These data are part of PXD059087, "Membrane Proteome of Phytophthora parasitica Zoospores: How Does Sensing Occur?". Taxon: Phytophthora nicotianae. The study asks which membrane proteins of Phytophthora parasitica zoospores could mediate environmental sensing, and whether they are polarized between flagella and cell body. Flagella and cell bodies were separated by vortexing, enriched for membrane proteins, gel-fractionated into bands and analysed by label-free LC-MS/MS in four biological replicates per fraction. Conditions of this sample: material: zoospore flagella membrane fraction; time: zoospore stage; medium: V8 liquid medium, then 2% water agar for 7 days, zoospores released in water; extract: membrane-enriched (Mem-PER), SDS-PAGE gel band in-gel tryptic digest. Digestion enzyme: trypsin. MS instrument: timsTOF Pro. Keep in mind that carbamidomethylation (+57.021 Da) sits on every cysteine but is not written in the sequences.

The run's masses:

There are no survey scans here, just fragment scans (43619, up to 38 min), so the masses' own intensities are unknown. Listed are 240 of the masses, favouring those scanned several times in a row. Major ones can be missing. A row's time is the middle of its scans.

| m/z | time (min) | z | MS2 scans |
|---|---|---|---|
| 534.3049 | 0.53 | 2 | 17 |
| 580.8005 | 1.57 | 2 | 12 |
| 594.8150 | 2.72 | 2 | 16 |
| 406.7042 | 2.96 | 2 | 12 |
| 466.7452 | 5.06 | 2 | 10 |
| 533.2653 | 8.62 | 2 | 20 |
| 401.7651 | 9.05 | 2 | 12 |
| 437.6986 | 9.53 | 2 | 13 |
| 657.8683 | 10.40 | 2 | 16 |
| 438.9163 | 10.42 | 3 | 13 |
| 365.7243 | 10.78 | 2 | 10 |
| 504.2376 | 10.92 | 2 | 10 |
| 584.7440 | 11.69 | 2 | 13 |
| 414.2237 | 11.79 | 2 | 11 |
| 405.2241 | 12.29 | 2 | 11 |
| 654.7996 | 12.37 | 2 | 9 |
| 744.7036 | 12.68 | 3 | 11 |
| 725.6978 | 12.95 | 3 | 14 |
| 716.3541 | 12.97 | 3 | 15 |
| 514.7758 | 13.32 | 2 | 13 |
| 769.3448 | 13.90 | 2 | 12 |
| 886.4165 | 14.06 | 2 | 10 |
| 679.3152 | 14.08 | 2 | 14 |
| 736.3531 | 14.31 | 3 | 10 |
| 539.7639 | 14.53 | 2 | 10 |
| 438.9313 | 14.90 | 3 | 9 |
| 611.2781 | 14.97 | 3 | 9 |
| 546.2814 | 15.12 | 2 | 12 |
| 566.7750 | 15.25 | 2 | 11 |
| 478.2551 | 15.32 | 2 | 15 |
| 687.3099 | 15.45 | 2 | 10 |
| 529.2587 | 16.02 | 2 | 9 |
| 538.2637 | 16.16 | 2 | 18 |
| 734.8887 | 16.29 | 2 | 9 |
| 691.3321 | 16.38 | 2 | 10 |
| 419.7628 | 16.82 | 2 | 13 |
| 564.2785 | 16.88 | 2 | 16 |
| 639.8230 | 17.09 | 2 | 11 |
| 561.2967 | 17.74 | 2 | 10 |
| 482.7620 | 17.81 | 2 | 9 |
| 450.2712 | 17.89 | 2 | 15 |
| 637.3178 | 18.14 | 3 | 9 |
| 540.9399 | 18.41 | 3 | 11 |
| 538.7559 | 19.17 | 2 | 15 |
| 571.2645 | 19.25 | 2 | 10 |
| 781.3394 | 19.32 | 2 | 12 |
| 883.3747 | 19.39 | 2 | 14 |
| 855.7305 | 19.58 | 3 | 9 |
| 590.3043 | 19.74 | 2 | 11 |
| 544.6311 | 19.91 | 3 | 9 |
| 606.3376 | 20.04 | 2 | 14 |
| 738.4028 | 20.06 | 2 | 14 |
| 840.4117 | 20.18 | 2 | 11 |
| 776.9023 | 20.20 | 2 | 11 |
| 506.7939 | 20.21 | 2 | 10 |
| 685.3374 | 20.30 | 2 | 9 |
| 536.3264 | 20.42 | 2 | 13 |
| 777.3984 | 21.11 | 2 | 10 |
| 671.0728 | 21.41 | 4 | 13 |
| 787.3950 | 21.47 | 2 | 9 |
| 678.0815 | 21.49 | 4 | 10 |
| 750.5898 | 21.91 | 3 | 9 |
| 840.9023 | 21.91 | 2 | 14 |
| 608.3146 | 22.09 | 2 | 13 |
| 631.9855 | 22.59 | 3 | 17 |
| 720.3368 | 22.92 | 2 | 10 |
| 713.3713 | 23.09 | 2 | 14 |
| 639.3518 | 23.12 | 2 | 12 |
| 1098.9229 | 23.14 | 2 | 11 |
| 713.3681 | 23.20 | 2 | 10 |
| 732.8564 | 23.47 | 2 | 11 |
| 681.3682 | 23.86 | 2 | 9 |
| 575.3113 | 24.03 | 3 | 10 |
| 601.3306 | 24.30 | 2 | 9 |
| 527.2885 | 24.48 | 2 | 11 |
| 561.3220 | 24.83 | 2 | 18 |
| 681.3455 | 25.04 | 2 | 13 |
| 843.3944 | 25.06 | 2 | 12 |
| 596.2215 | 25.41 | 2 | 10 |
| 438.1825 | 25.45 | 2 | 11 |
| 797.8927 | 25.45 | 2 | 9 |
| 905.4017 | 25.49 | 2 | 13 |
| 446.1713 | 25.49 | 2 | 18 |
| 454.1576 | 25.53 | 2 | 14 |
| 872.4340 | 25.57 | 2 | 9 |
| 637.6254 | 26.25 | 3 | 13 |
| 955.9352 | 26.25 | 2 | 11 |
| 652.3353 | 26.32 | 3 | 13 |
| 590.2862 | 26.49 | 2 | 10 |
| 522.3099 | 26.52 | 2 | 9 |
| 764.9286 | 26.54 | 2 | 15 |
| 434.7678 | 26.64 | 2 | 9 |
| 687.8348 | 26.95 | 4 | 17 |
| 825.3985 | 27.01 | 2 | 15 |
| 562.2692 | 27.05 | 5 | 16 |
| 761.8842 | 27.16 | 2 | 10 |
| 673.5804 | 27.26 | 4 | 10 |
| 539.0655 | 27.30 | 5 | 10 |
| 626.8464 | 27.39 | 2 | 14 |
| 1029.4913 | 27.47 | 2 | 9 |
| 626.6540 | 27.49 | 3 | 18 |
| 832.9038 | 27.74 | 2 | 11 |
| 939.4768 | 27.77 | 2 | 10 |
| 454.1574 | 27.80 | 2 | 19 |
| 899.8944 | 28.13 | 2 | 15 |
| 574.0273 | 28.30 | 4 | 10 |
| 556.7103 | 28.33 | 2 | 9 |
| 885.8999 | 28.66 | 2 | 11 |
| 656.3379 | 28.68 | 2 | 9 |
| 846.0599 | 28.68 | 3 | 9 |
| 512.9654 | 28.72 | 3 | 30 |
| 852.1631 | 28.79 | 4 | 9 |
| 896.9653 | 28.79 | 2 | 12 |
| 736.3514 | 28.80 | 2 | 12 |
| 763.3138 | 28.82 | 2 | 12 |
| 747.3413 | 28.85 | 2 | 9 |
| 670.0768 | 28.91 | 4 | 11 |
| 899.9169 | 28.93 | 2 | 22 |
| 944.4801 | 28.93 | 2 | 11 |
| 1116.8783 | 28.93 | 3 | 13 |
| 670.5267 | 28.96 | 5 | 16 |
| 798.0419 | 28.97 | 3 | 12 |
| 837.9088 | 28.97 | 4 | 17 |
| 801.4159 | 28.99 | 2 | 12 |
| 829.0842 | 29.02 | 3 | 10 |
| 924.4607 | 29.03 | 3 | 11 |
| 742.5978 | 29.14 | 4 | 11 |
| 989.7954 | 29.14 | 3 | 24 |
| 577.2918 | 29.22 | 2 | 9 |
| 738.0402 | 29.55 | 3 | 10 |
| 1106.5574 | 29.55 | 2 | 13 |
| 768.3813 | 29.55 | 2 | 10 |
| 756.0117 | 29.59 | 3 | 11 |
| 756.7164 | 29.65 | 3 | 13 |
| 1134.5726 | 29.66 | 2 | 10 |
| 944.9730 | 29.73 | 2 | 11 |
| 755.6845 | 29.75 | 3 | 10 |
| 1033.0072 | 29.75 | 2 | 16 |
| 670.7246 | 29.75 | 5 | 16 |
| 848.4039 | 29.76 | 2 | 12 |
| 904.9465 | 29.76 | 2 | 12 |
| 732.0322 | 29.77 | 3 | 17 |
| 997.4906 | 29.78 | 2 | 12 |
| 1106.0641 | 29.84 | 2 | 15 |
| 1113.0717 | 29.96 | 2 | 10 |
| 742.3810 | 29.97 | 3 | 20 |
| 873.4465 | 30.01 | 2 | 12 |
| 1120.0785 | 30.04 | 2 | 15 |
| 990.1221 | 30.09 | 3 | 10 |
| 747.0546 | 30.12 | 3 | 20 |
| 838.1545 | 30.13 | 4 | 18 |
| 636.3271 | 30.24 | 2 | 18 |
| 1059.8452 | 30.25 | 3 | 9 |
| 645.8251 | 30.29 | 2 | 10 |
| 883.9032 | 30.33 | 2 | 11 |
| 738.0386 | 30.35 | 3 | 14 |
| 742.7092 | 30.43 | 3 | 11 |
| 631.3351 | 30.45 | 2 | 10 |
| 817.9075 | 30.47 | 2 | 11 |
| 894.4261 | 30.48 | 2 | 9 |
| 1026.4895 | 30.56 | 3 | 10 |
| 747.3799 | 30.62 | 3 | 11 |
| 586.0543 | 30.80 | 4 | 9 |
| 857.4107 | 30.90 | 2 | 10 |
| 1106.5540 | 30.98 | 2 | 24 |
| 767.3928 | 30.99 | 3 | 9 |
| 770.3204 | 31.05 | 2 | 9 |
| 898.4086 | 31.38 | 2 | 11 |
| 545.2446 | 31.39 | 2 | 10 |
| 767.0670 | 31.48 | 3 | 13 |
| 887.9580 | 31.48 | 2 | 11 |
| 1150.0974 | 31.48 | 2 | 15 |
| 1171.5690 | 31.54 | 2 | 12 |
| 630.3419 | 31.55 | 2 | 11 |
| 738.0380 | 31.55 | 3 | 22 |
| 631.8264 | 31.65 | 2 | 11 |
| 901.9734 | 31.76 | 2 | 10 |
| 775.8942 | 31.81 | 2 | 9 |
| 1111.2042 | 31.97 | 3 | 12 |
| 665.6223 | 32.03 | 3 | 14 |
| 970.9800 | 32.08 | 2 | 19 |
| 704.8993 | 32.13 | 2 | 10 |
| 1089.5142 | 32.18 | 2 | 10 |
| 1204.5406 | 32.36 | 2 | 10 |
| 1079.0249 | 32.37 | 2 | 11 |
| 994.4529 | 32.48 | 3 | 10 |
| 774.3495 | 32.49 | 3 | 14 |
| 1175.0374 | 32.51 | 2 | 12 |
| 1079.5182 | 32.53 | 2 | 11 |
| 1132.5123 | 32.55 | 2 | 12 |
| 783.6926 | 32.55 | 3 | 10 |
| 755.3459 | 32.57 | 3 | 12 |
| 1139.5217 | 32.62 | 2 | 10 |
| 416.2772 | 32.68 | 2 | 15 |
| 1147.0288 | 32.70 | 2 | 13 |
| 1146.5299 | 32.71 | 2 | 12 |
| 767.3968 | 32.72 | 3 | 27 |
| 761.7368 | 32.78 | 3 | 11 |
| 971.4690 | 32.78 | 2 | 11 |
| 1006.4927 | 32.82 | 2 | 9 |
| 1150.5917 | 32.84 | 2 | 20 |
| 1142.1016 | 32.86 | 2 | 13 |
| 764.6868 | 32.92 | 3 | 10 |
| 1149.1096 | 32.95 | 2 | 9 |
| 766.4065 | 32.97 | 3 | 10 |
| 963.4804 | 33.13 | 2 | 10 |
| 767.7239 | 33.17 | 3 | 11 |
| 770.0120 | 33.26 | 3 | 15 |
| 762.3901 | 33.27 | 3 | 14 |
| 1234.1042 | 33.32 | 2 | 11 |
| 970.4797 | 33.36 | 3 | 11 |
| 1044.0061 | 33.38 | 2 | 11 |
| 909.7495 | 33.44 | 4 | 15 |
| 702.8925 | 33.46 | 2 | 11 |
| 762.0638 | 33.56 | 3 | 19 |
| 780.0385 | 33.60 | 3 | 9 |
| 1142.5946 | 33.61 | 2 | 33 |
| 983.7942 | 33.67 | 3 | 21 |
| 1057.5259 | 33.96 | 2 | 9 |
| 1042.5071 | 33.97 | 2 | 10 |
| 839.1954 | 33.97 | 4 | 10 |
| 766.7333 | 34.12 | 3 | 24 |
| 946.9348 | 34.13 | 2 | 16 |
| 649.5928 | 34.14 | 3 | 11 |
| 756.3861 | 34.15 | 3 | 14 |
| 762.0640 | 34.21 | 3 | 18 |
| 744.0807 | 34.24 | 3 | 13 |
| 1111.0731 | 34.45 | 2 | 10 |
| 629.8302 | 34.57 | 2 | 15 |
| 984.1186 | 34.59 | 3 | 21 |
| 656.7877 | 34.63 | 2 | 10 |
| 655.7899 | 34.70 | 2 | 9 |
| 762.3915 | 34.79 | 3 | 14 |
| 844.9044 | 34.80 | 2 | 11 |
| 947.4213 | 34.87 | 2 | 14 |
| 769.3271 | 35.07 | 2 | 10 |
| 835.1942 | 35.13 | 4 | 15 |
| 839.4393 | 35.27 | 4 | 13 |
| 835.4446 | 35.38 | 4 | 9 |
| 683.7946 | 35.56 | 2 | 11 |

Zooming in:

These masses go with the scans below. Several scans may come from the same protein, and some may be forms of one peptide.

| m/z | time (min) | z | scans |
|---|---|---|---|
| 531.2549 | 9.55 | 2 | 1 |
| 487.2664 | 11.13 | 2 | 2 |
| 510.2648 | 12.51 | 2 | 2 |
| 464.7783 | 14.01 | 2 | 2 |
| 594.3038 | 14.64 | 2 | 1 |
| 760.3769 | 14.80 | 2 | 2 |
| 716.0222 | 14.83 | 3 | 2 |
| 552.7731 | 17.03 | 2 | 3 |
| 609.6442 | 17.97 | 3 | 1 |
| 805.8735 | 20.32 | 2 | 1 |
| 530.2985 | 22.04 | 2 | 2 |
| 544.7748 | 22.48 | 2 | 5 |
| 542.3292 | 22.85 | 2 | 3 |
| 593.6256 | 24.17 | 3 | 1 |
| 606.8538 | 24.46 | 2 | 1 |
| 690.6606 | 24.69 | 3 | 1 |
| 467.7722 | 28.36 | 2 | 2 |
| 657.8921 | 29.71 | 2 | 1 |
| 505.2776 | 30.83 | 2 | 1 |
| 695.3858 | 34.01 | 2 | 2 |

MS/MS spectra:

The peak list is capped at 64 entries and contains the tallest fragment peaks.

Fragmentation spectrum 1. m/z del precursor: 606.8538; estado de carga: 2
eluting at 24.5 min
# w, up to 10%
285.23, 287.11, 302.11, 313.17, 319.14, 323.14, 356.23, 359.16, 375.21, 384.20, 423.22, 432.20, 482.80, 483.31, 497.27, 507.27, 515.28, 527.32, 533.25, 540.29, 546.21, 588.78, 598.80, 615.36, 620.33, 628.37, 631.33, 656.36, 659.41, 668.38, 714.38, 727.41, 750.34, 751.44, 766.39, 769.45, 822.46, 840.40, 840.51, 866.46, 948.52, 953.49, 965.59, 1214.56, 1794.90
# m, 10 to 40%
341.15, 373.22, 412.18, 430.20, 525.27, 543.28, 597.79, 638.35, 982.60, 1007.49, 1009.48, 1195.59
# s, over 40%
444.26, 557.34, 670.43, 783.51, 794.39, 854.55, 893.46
Leading candidate: ETQALILAPTR
Conf.: 99%
Source protein: RNA helicase (AM587_10009603, W2K4Z6)
Ions assigned: 670.43 = y6; 557.34 = y5; 783.51 = y7; 854.55 = y8; 444.26 = y4; 982.60 = y9; 638.35 = b6-H2O; 430.20 = b4; 543.28 = b5; 341.15 = b3-H2O; 525.27 = b5-H2O; 373.22 = y3; 412.18 = b4-H2O; 515.28 = a5; 656.36 = b6; 965.59 = y9-NH3; 359.16 = b3; 769.45 = b7; 751.44 = b7-H2O; 482.80 = y9-H2O(2+); 628.37 = a6

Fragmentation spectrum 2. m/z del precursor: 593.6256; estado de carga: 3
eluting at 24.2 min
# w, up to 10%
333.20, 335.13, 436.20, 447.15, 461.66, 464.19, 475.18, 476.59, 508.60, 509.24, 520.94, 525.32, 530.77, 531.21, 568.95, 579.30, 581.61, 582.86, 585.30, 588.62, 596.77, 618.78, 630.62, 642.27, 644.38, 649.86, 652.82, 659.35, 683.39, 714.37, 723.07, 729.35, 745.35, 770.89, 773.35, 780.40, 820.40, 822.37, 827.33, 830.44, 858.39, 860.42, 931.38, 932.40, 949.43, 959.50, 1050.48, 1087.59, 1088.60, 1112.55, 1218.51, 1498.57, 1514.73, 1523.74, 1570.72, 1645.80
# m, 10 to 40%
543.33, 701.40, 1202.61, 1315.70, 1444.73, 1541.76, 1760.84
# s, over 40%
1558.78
Leading candidate: GYNELDKEEGTPLWK
Conf.: 99%
Source protein: P-type Ca(2+) transporter (L917_13045, W2KRL9)
Ions assigned: 1558.78 = y13; 1315.70 = y11; 1444.73 = y12; 1202.61 = y10; 701.40 = y6; 1541.76 = y13-NH3; 543.33 = y4; 949.43 = b8; 959.50 = y8; 830.44 = y7; 618.78 = b11(2+); 770.89 = y13-H2O(2+); 1218.51 = b11-H2O; 683.39 = y6-H2O; 464.19 = b4; 447.15 = b4-NH3; 335.13 = b3; 714.37 = y12-NH3(2+); 644.38 = y5; 333.20 = y2; 932.40 = b8-NH3; 820.40 = b7; 1087.59 = y9

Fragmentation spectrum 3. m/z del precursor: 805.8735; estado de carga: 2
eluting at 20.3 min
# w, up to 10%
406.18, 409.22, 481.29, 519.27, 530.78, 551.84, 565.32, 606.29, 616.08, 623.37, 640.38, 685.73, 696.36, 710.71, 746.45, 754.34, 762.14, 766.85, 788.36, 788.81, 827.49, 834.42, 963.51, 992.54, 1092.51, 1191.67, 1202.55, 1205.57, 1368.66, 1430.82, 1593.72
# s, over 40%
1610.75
Leading candidate: NQYLSDGHGMVFSR
Conf.: 90%
Source protein: P-type Ca(2+) transporter (L917_13045, W2KRL9)
Ions assigned: 1092.51 = y10; 1368.66 = y12; 1205.57 = y11; 406.18 = b3; 606.29 = b5; 519.27 = b4; 696.36 = y6; 409.22 = y3; 1202.55 = b11

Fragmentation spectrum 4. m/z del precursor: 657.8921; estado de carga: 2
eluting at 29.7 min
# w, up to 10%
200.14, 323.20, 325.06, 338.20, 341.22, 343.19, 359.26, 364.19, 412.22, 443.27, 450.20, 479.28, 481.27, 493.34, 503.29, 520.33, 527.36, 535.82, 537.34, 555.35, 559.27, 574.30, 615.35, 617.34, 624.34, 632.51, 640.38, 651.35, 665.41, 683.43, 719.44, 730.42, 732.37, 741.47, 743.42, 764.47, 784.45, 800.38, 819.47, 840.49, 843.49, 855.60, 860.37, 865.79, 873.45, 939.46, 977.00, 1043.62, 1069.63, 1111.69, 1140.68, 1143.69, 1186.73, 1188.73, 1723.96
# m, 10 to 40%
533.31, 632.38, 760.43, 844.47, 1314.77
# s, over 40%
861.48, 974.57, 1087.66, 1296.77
Leading candidate: QVLLTQVSSLAR
Conf.: 99%
Source protein: P-type Ca(2+) transporter (L917_13045, W2KRL9)
Ions assigned: 861.48 = y8; 974.57 = y9; 1087.66 = y10; 760.43 = y7; 632.38 = y6; 533.31 = y5; 844.47 = y8-NH3; 323.20 = b3-H2O; 764.47 = b7-H2O; 200.14 = a2; 743.42 = y7-NH3; 1069.63 = b10; 341.22 = b3; 1186.73 = y11; 665.41 = b6-H2O; 479.28 = y9-NH3(2+); 615.35 = y6-NH3; 527.36 = a5; 555.35 = b5; 537.34 = b5-H2O; 1140.68 = b11; 683.43 = b6; 535.82 = y10-NH3(2+); 843.49 = y8-H2O

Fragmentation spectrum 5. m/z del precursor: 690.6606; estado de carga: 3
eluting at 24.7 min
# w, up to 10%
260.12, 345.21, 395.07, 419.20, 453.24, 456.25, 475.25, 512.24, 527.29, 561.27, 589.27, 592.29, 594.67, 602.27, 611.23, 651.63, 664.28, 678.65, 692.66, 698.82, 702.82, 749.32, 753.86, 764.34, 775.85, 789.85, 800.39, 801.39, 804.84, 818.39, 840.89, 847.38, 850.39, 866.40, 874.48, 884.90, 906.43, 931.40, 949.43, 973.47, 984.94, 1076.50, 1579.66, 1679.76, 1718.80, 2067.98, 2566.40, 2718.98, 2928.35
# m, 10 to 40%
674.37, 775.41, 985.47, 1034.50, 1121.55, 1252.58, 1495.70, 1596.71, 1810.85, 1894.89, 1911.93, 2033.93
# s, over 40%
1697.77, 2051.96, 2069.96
Leading candidate: TGTLTTNEMSCVTFSHVGK
Conf.: 99%
Source protein: P-type Ca(2+) transporter (L917_13045, W2KRL9)
Ions assigned: 1697.77 = y15; 2069.96 = precursor; 775.41 = y7; 1911.93 = y17; 1596.71 = y14; 1810.85 = y16; 1121.55 = y10; 1034.50 = y9; 1894.89 = y17-NH3; 1252.58 = y11; 674.37 = y6; 527.29 = y5; 874.48 = y8; 260.12 = b3; 561.27 = y10(2+); 1679.76 = y15-H2O; 949.43 = b9; 818.39 = b8; 800.39 = b8-H2O; 456.25 = b5-H2O; 840.89 = y15-NH3(2+); 789.85 = y14-H2O(2+)

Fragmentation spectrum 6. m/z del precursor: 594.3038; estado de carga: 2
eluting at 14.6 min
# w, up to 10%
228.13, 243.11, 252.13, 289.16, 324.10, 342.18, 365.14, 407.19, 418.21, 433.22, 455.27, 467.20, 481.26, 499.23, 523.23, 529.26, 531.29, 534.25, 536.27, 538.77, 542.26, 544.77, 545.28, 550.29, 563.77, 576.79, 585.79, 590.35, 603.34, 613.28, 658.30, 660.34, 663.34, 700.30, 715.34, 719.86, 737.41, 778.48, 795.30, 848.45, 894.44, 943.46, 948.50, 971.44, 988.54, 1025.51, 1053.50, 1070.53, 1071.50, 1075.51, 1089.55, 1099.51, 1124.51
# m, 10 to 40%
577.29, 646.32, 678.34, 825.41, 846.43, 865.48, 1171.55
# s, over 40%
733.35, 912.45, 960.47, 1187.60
Leading candidate: VQNISDLENR
Conf.: 99%
Source protein: Trafficking protein particle complex subunit (L914_01402, W2HK96)
Ions assigned: 960.47 = y8; 733.35 = y6; 1187.60 = precursor; 846.43 = y7; 646.32 = y5; 342.18 = b3; 531.29 = y4; 943.46 = y8-NH3; 1070.53 = y9-H2O; 455.27 = b4; 418.21 = y3; 228.13 = b2; 1071.50 = y9-NH3; 585.79 = precursor-NH3(2+); 243.11 = internal QN; 289.16 = y2; 544.77 = y9(2+); 715.34 = y6-H2O

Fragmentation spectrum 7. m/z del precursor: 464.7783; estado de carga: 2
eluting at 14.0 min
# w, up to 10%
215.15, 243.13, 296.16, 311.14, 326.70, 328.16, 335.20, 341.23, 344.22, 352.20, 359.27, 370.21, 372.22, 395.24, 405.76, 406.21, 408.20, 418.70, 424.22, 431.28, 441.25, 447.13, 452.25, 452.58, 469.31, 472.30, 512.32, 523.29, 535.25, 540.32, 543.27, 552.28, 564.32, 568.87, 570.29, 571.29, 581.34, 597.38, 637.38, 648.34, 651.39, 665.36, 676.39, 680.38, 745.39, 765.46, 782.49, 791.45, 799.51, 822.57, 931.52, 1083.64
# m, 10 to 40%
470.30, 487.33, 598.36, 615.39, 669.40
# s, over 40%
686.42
Leading candidate: ELAQQIVK
Conf.: 99%
Source protein: RNA helicase (AM587_10009603, W2K4Z6)
Ions assigned: 686.42 = y6; 615.39 = y5; 487.33 = y4; 598.36 = y5-NH3; 669.40 = y6-NH3; 470.30 = y4-NH3; 552.28 = b5-H2O; 424.22 = b4-H2O; 799.51 = y7; 441.25 = internal LAQQ; 328.16 = internal AQQ; 665.36 = b6-H2O; 359.27 = y3; 782.49 = y7-NH3; 296.16 = b3-H2O; 570.29 = b5; 243.13 = b2; 335.20 = y6-NH3(2+)

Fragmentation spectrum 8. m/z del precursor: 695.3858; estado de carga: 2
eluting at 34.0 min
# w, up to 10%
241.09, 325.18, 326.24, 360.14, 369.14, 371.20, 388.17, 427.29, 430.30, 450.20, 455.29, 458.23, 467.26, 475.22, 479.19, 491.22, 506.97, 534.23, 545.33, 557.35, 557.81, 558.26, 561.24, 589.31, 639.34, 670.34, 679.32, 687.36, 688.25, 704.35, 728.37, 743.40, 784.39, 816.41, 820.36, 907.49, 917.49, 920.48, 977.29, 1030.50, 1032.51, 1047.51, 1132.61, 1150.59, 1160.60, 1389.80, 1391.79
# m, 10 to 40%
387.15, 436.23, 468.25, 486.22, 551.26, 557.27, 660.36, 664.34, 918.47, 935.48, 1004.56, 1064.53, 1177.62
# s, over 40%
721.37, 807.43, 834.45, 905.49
Leading candidate: LVLEQFDDALVK
Conf.: 99%
Source protein: P-type Ca(2+) transporter (L917_13045, W2KRL9)
Ions assigned: 807.43 = y7; 935.48 = y8; 1064.53 = y9; 1177.62 = y10; 660.36 = y6; 918.47 = y8-NH3; 468.25 = y8(2+); 1160.60 = y10-NH3; 589.31 = y10(2+); 1047.51 = y9-NH3; 545.33 = y5; 326.24 = b3; 455.29 = b4; 430.30 = y4; 917.49 = y8-H2O; 371.20 = internal LEQ

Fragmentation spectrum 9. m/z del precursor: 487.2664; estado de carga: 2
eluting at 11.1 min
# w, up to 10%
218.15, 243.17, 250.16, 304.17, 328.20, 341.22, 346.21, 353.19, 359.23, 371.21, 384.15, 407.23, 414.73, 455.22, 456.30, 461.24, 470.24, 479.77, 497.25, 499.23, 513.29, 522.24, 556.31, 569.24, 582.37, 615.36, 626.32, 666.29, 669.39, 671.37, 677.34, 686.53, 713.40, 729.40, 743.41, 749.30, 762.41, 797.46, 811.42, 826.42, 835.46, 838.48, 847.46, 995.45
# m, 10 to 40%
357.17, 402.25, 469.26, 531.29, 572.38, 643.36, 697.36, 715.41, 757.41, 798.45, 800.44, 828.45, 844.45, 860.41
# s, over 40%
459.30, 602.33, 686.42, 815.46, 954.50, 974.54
Leading candidate: GTENIIQAK
Conf.: 90%
Source protein: P-type Ca(2+) transporter (L917_13045, W2KRL9)
Ions assigned: 686.42 = y6; 459.30 = y4; 815.46 = y7; 572.38 = y5; 346.21 = y3; 669.39 = y6-NH3; 384.15 = b4-H2O; 797.46 = y7-H2O; 218.15 = y2; 341.22 = internal NII

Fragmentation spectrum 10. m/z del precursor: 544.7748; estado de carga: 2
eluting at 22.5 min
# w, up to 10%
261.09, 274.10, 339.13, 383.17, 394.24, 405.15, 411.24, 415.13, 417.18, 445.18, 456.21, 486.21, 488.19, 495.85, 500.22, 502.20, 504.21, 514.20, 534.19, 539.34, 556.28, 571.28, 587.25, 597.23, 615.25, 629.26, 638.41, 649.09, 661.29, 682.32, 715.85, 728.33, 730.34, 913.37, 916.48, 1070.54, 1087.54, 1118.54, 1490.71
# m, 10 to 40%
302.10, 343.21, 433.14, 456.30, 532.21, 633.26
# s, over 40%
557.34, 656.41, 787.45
Leading candidate: DGEMVTLPAR
Conf.: 99%
Source protein: P-type Ca(2+) transporter (L917_13045, W2KRL9)
Ions assigned: 557.34 = y5; 656.41 = y6; 787.45 = y7; 302.10 = b3; 456.30 = y4; 433.14 = b4; 343.21 = y3; 532.21 = b5; 633.26 = b6; 916.48 = y8; 504.21 = a5; 728.33 = b7-H2O; 415.13 = b4-H2O; 514.20 = b5-H2O; 261.09 = internal EM; 615.25 = b6-H2O; 638.41 = y6-H2O; 417.18 = internal GEMV; 539.34 = y5-H2O; 274.10 = a3; 405.15 = a4

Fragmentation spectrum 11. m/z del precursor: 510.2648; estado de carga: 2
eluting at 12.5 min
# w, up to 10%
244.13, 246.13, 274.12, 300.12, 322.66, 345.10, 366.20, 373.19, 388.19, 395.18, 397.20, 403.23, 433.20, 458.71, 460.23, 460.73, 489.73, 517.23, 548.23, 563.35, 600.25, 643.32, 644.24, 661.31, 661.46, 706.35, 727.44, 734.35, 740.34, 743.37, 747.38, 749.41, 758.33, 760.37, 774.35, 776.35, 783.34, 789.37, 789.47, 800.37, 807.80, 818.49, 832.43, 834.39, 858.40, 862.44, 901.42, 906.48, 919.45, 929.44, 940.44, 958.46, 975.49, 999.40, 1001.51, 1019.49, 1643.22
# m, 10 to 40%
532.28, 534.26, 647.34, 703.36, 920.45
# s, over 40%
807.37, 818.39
Leading candidate: VICITGDNK
Conf.: 99%
Source protein: P-type Ca(2+) transporter (L917_13045, W2KRL9)
Ions assigned: 807.37 = y7; 647.34 = y6; 920.45 = y8; 534.26 = y5; 373.19 = b3; 433.20 = y4; 789.37 = y7-H2O; 517.23 = y5-NH3; 460.73 = y8(2+); 274.12 = internal IC; 244.13 = y2-NH3; 395.18 = y7-H2O(2+)

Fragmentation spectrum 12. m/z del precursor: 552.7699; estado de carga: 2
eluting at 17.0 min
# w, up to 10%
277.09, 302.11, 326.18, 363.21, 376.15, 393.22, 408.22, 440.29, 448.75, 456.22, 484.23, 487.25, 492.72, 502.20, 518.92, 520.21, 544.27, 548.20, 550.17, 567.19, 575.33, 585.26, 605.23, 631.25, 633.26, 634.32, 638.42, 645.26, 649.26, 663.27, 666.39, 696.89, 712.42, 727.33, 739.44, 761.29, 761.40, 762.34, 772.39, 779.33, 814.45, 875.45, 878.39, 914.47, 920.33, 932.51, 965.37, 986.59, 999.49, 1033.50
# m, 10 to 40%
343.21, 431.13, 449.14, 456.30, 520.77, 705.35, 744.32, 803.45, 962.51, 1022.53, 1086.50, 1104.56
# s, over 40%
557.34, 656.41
Compared with scan 10, this peptide measures about 15.99 Da heavier. The peaks in common include scan 10's y3, y4, y5 and y6. Moved by the same mass: scan 10's b4 to 449.14, b5 to 548.20, b6 to 649.26, y7 to 803.45.
Leading candidate: DGEM[+15.9949]VTLPAR
Conf.: 99%
Source protein: P-type Ca(2+) transporter (L917_13045, W2KRL9)
Ions assigned: 557.34 = y5; 656.41 = y6; 803.45 = y7; 449.14 = b4; 343.21 = y3; 456.30 = y4; 520.77 = precursor-CH4SO(2+); 744.32 = b7-H2O; 431.13 = b4-H2O; 649.26 = b6; 520.21 = a5; 762.34 = b7; 631.25 = b6-H2O; 585.26 = b6-CH4SO; 326.18 = y3-NH3; 548.20 = b5; 376.15 = internal EM[+15.9949]V; 393.22 = y7-H2O(2+)

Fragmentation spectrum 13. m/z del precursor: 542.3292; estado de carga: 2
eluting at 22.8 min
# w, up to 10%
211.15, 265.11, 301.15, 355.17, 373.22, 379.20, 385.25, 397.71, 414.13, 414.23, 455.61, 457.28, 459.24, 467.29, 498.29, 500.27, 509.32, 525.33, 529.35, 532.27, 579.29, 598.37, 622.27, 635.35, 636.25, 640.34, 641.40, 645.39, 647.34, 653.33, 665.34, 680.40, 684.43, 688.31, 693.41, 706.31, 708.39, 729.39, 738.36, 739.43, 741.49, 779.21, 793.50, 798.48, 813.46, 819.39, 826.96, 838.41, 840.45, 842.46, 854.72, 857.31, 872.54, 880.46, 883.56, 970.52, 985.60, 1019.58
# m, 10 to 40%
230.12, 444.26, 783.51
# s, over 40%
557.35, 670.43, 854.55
Relative to scan 1, this peptide measures about 129.05 Da lighter. Shared peaks include scan 1's y3, y4, y5, y6, y7 and y8. Shifted by that mass: scan 1's b3 to 230.12 (b2 here), b4 to 301.15 (b3 here), b5 to 414.23 (b4 here).
Leading candidate: TQALILAPTR
Conf.: 99%
Source protein: RNA helicase (AM587_10009603, W2K4Z6)
Ions assigned: 854.55 = y8; 670.43 = y6; 557.35 = y5; 783.51 = y7; 444.26 = y4; 230.12 = b2; 301.15 = b3; 373.22 = y3; 414.23 = b4; 509.32 = b5-H2O

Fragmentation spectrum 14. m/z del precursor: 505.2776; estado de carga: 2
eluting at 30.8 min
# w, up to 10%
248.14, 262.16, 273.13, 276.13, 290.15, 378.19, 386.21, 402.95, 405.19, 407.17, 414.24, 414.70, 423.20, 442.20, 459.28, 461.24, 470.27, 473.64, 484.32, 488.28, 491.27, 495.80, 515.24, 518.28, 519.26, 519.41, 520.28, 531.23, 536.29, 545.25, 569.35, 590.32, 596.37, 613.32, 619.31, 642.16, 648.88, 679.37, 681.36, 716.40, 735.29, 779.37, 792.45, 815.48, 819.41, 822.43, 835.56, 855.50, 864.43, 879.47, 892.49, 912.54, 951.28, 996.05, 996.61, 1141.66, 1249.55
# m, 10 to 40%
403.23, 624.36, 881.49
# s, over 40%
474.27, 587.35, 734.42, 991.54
Leading candidate: QFFIAIDR
Conf.: 99%
Source protein: RNA helicase (AM587_10009603, W2K4Z6)
Ions assigned: 734.42 = y6; 474.27 = y4; 587.35 = y5; 881.49 = y7; 403.23 = y3; 519.26 = b4-NH3; 405.19 = b3-H2O; 716.40 = y6-H2O; 423.20 = b3; 518.28 = b4-H2O; 536.29 = b4; 276.13 = b2; 248.14 = a2; 290.15 = y2; 569.35 = y5-H2O

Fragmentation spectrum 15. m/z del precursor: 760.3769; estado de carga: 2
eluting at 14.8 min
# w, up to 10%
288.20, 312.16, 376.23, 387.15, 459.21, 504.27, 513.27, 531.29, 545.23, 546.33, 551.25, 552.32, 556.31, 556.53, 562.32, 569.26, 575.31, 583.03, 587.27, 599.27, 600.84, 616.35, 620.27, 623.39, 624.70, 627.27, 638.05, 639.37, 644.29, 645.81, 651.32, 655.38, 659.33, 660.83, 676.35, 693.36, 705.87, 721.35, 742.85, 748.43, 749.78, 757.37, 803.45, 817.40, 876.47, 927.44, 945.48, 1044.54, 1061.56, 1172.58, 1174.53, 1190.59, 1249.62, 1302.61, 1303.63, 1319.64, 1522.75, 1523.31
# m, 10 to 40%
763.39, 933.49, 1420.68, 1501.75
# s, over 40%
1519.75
Leading candidate: VTEEQGLSTAEVEK
Conf.: 99%
Source protein: P-type Ca(2+) transporter (L917_13045, W2KRL9)
Ions assigned: 1519.75 = precursor; 933.49 = y9; 763.39 = y7; 1420.68 = y13; 1319.64 = y12; 876.47 = y8; 1061.56 = y10; 1190.59 = y11; 587.27 = b5; 757.37 = b7; 676.35 = y6; 459.21 = b4; 1302.61 = y12-NH3; 575.31 = y5; 659.33 = y6-NH3; 627.27 = b6-NH3; 1044.54 = y10-NH3; 644.29 = b6; 927.44 = b9-H2O; 387.15 = internal EEQ; 569.26 = b5-H2O; 312.16 = b3-H2O; 651.32 = y12-H2O(2+); 1172.58 = y11-H2O; 531.29 = y10(2+); 504.27 = y4

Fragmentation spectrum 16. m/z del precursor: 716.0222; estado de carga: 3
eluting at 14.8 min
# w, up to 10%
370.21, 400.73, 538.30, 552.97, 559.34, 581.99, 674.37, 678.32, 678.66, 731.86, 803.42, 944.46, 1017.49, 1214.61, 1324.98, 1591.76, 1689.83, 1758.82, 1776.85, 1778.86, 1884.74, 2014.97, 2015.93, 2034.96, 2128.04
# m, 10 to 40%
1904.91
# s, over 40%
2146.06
Leading candidate: IQQSVQDASKEEEDTPLTK
Conf.: 90%
Source protein: P-type Ca(2+) transporter (L917_13045, W2KRL9)
Ions assigned: 2146.06 = precursor; 1904.91 = y17; 2014.97 = y18-H2O; 2015.93 = y18-NH3; 1776.85 = y16; 944.46 = y17-NH3(2+); 370.21 = b3; 1758.82 = y16-H2O; 559.34 = y5; 1214.61 = b11; 1689.83 = y15; 731.86 = y13(2+); 803.42 = y7; 538.30 = b5-H2O; 674.37 = y6

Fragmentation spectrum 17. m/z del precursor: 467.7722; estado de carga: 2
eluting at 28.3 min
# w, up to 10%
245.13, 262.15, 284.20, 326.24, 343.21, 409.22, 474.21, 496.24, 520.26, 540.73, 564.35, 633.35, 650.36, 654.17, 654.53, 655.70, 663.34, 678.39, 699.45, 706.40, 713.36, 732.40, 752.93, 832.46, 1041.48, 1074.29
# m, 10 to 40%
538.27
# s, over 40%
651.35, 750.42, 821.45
Leading candidate: LAVLEFSR
Conf.: 99%
Source protein: P-type Ca(2+) transporter (L917_13045, W2KRL9)
Ions assigned: 750.42 = y6; 651.35 = y5; 821.45 = y7; 538.27 = y4; 409.22 = y3; 732.40 = y6-H2O; 284.20 = b3; 262.15 = y2; 520.26 = y4-H2O; 245.13 = y2-NH3; 633.35 = y5-H2O

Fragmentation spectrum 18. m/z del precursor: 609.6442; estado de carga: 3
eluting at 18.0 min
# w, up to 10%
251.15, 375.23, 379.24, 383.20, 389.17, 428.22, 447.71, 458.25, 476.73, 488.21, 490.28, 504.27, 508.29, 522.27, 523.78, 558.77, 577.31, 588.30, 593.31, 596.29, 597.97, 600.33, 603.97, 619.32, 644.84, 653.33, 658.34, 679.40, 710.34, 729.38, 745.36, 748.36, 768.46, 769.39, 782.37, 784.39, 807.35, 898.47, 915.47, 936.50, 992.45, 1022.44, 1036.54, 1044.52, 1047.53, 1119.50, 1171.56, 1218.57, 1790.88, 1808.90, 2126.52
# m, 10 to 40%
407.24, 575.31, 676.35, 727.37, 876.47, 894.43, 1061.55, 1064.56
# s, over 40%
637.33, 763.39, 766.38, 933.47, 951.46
Against scan 15, the neutral mass is about 307.17 Da heavier. Recurring here: scan 15's y4, y5, y6, y7, y8, y9 and y10. Moved by the same mass: that scan's b4 to 766.38 (b7 here), b5 to 894.43 (b8 here), b6 to 951.46 (b9 here), b7 to 1064.56 (b10 here).
Leading candidate: HLGVTEEQGLSTAEVEK
Conf.: 99%
Source protein: P-type Ca(2+) transporter (L917_13045, W2KRL9)
Ions assigned: 763.39 = y7; 933.47 = y9; 766.38 = b7; 951.46 = b9; 637.33 = b6; 676.35 = y6; 876.47 = y8; 1061.55 = y10; 575.31 = y5; 407.24 = b4; 1064.56 = b10; 894.43 = b8; 522.27 = y10-H2O(2+); 504.27 = y4; 619.32 = b6-H2O; 1044.52 = y10-NH3; 508.29 = b5; 748.36 = b7-H2O; 603.97 = precursor-NH3(3+); 490.28 = b5-H2O; 1047.53 = b10-NH3; 447.71 = b8(2+); 389.17 = internal STAE; 658.34 = y6-H2O; 915.47 = y9-H2O; 1036.54 = a10; 379.24 = a4; 653.33 = b13-H2O(2+); 375.23 = y3; 251.15 = b2; 523.78 = b10-H2O(2+); 458.25 = y9-H2O(2+)

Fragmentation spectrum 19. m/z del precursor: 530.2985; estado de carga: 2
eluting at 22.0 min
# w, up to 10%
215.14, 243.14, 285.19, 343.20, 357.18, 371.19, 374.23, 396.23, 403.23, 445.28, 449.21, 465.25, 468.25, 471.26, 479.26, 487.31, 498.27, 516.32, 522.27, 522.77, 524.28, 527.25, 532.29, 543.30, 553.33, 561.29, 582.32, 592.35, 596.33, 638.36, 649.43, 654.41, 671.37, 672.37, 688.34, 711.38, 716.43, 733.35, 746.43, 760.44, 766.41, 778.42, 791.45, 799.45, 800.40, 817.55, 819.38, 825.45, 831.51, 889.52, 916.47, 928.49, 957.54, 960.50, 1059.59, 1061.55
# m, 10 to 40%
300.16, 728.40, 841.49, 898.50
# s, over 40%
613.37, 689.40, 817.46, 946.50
Leading candidate: IEGAPLGQFK
Conf.: 99%
Source protein: P-type Ca(2+) transporter (L917_13045, W2KRL9)
Ions assigned: 817.46 = y8; 689.40 = y6; 946.50 = y9; 300.16 = b3; 1059.59 = precursor; 479.26 = y4; 928.49 = y9-H2O; 760.44 = y7; 672.37 = y6-NH3; 468.25 = b5; 592.35 = y5; 343.20 = a4; 215.14 = a2; 638.36 = b7; 543.30 = internal PLGQF; 766.41 = b8; 371.19 = b4
Looks chimeric with: YGLDPAALNK, charge 2, m/z 531.29; its peaks: 445.28 = y4; 449.21 = b4; 516.32 = y5; 613.37 = y6; 728.40 = y7; 898.50 = y9

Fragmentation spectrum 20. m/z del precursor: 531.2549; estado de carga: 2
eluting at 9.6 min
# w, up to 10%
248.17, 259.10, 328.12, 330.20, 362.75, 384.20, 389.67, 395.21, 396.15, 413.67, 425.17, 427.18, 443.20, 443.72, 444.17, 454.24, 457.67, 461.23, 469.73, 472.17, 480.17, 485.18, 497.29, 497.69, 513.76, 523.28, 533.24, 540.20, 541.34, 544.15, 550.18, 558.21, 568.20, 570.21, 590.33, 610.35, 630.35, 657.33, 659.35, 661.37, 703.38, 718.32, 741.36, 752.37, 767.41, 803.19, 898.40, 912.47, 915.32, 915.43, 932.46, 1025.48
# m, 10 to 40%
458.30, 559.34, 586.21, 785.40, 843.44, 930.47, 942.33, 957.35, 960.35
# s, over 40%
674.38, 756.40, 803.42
Relative to scan 16, the neutral mass is about 1084.55 Da lighter. Shared peaks include that scan's y5, y6 and y7.
Leading candidate: EEEDTPLTK
Conf.: 99%
Source protein: P-type Ca(2+) transporter (L917_13045, W2KRL9)
Ions assigned: 803.42 = y7; 674.38 = y6; 458.30 = y4; 785.40 = y7-H2O; 559.34 = y5; 586.21 = b5-H2O; 932.46 = y8; 915.43 = y8-NH3; 541.34 = y5-H2O

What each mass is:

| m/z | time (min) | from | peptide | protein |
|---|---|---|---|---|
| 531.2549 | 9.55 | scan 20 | EEEDTPLTK | P-type Ca(2+) transporter (W2KRL9) |
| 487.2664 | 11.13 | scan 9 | GTENIIQAK | P-type Ca(2+) transporter (W2KRL9) |
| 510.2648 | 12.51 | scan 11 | VICITGDNK | P-type Ca(2+) transporter (W2KRL9) |
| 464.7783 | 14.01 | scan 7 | ELAQQIVK | RNA helicase (W2K4Z6) |
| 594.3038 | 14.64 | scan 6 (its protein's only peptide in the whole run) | VQNISDLENR | Trafficking protein particle complex subunit (W2HK96) (rests on one peptide) |
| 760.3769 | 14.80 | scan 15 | VTEEQGLSTAEVEK | P-type Ca(2+) transporter (W2KRL9) |
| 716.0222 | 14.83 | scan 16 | IQQSVQDASKEEEDTPLTK | P-type Ca(2+) transporter (W2KRL9) |
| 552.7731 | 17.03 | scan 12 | DGEM[+15.9949]VTLPAR | P-type Ca(2+) transporter (W2KRL9) |
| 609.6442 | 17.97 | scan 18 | HLGVTEEQGLSTAEVEK | P-type Ca(2+) transporter (W2KRL9) |
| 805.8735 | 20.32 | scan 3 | NQYLSDGHGMVFSR | P-type Ca(2+) transporter (W2KRL9) |
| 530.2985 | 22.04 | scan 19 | IEGAPLGQFK | P-type Ca(2+) transporter (W2KRL9) |
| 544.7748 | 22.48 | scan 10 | DGEMVTLPAR | P-type Ca(2+) transporter (W2KRL9) |
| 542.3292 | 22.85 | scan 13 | TQALILAPTR | RNA helicase (W2K4Z6) |
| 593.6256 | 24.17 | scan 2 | GYNELDKEEGTPLWK | P-type Ca(2+) transporter (W2KRL9) |
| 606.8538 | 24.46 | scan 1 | ETQALILAPTR | RNA helicase (W2K4Z6) |
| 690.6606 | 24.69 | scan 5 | TGTLTTNEMSCVTFSHVGK | P-type Ca(2+) transporter (W2KRL9) |
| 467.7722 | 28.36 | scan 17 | LAVLEFSR | P-type Ca(2+) transporter (W2KRL9) |
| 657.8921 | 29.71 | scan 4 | QVLLTQVSSLAR | P-type Ca(2+) transporter (W2KRL9) |
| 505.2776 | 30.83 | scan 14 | QFFIAIDR | RNA helicase (W2K4Z6) |
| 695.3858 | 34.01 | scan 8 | LVLEQFDDALVK | P-type Ca(2+) transporter (W2KRL9) |

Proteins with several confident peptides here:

- Scans 1, 7, 13 and 14: 4 peptides of RNA helicase (AM587_10009603, W2K4Z6). These scans cover residues 106-124 and 253-260 of its 411 residues.
- Scans 2, 3, 4, 5, 8, 9, 10, 11, 12, 15, 16, 17, 18, 19 and 20: 14 peptides of P-type Ca(2+) transporter (L917_13045, W2KRL9). These scans cover residues 19-35, 41-67, 136-145, 199-207, 238-256, 357-375, 396-405, 485-492, 554-565, 640-648 and 686-699 of its 1045 residues.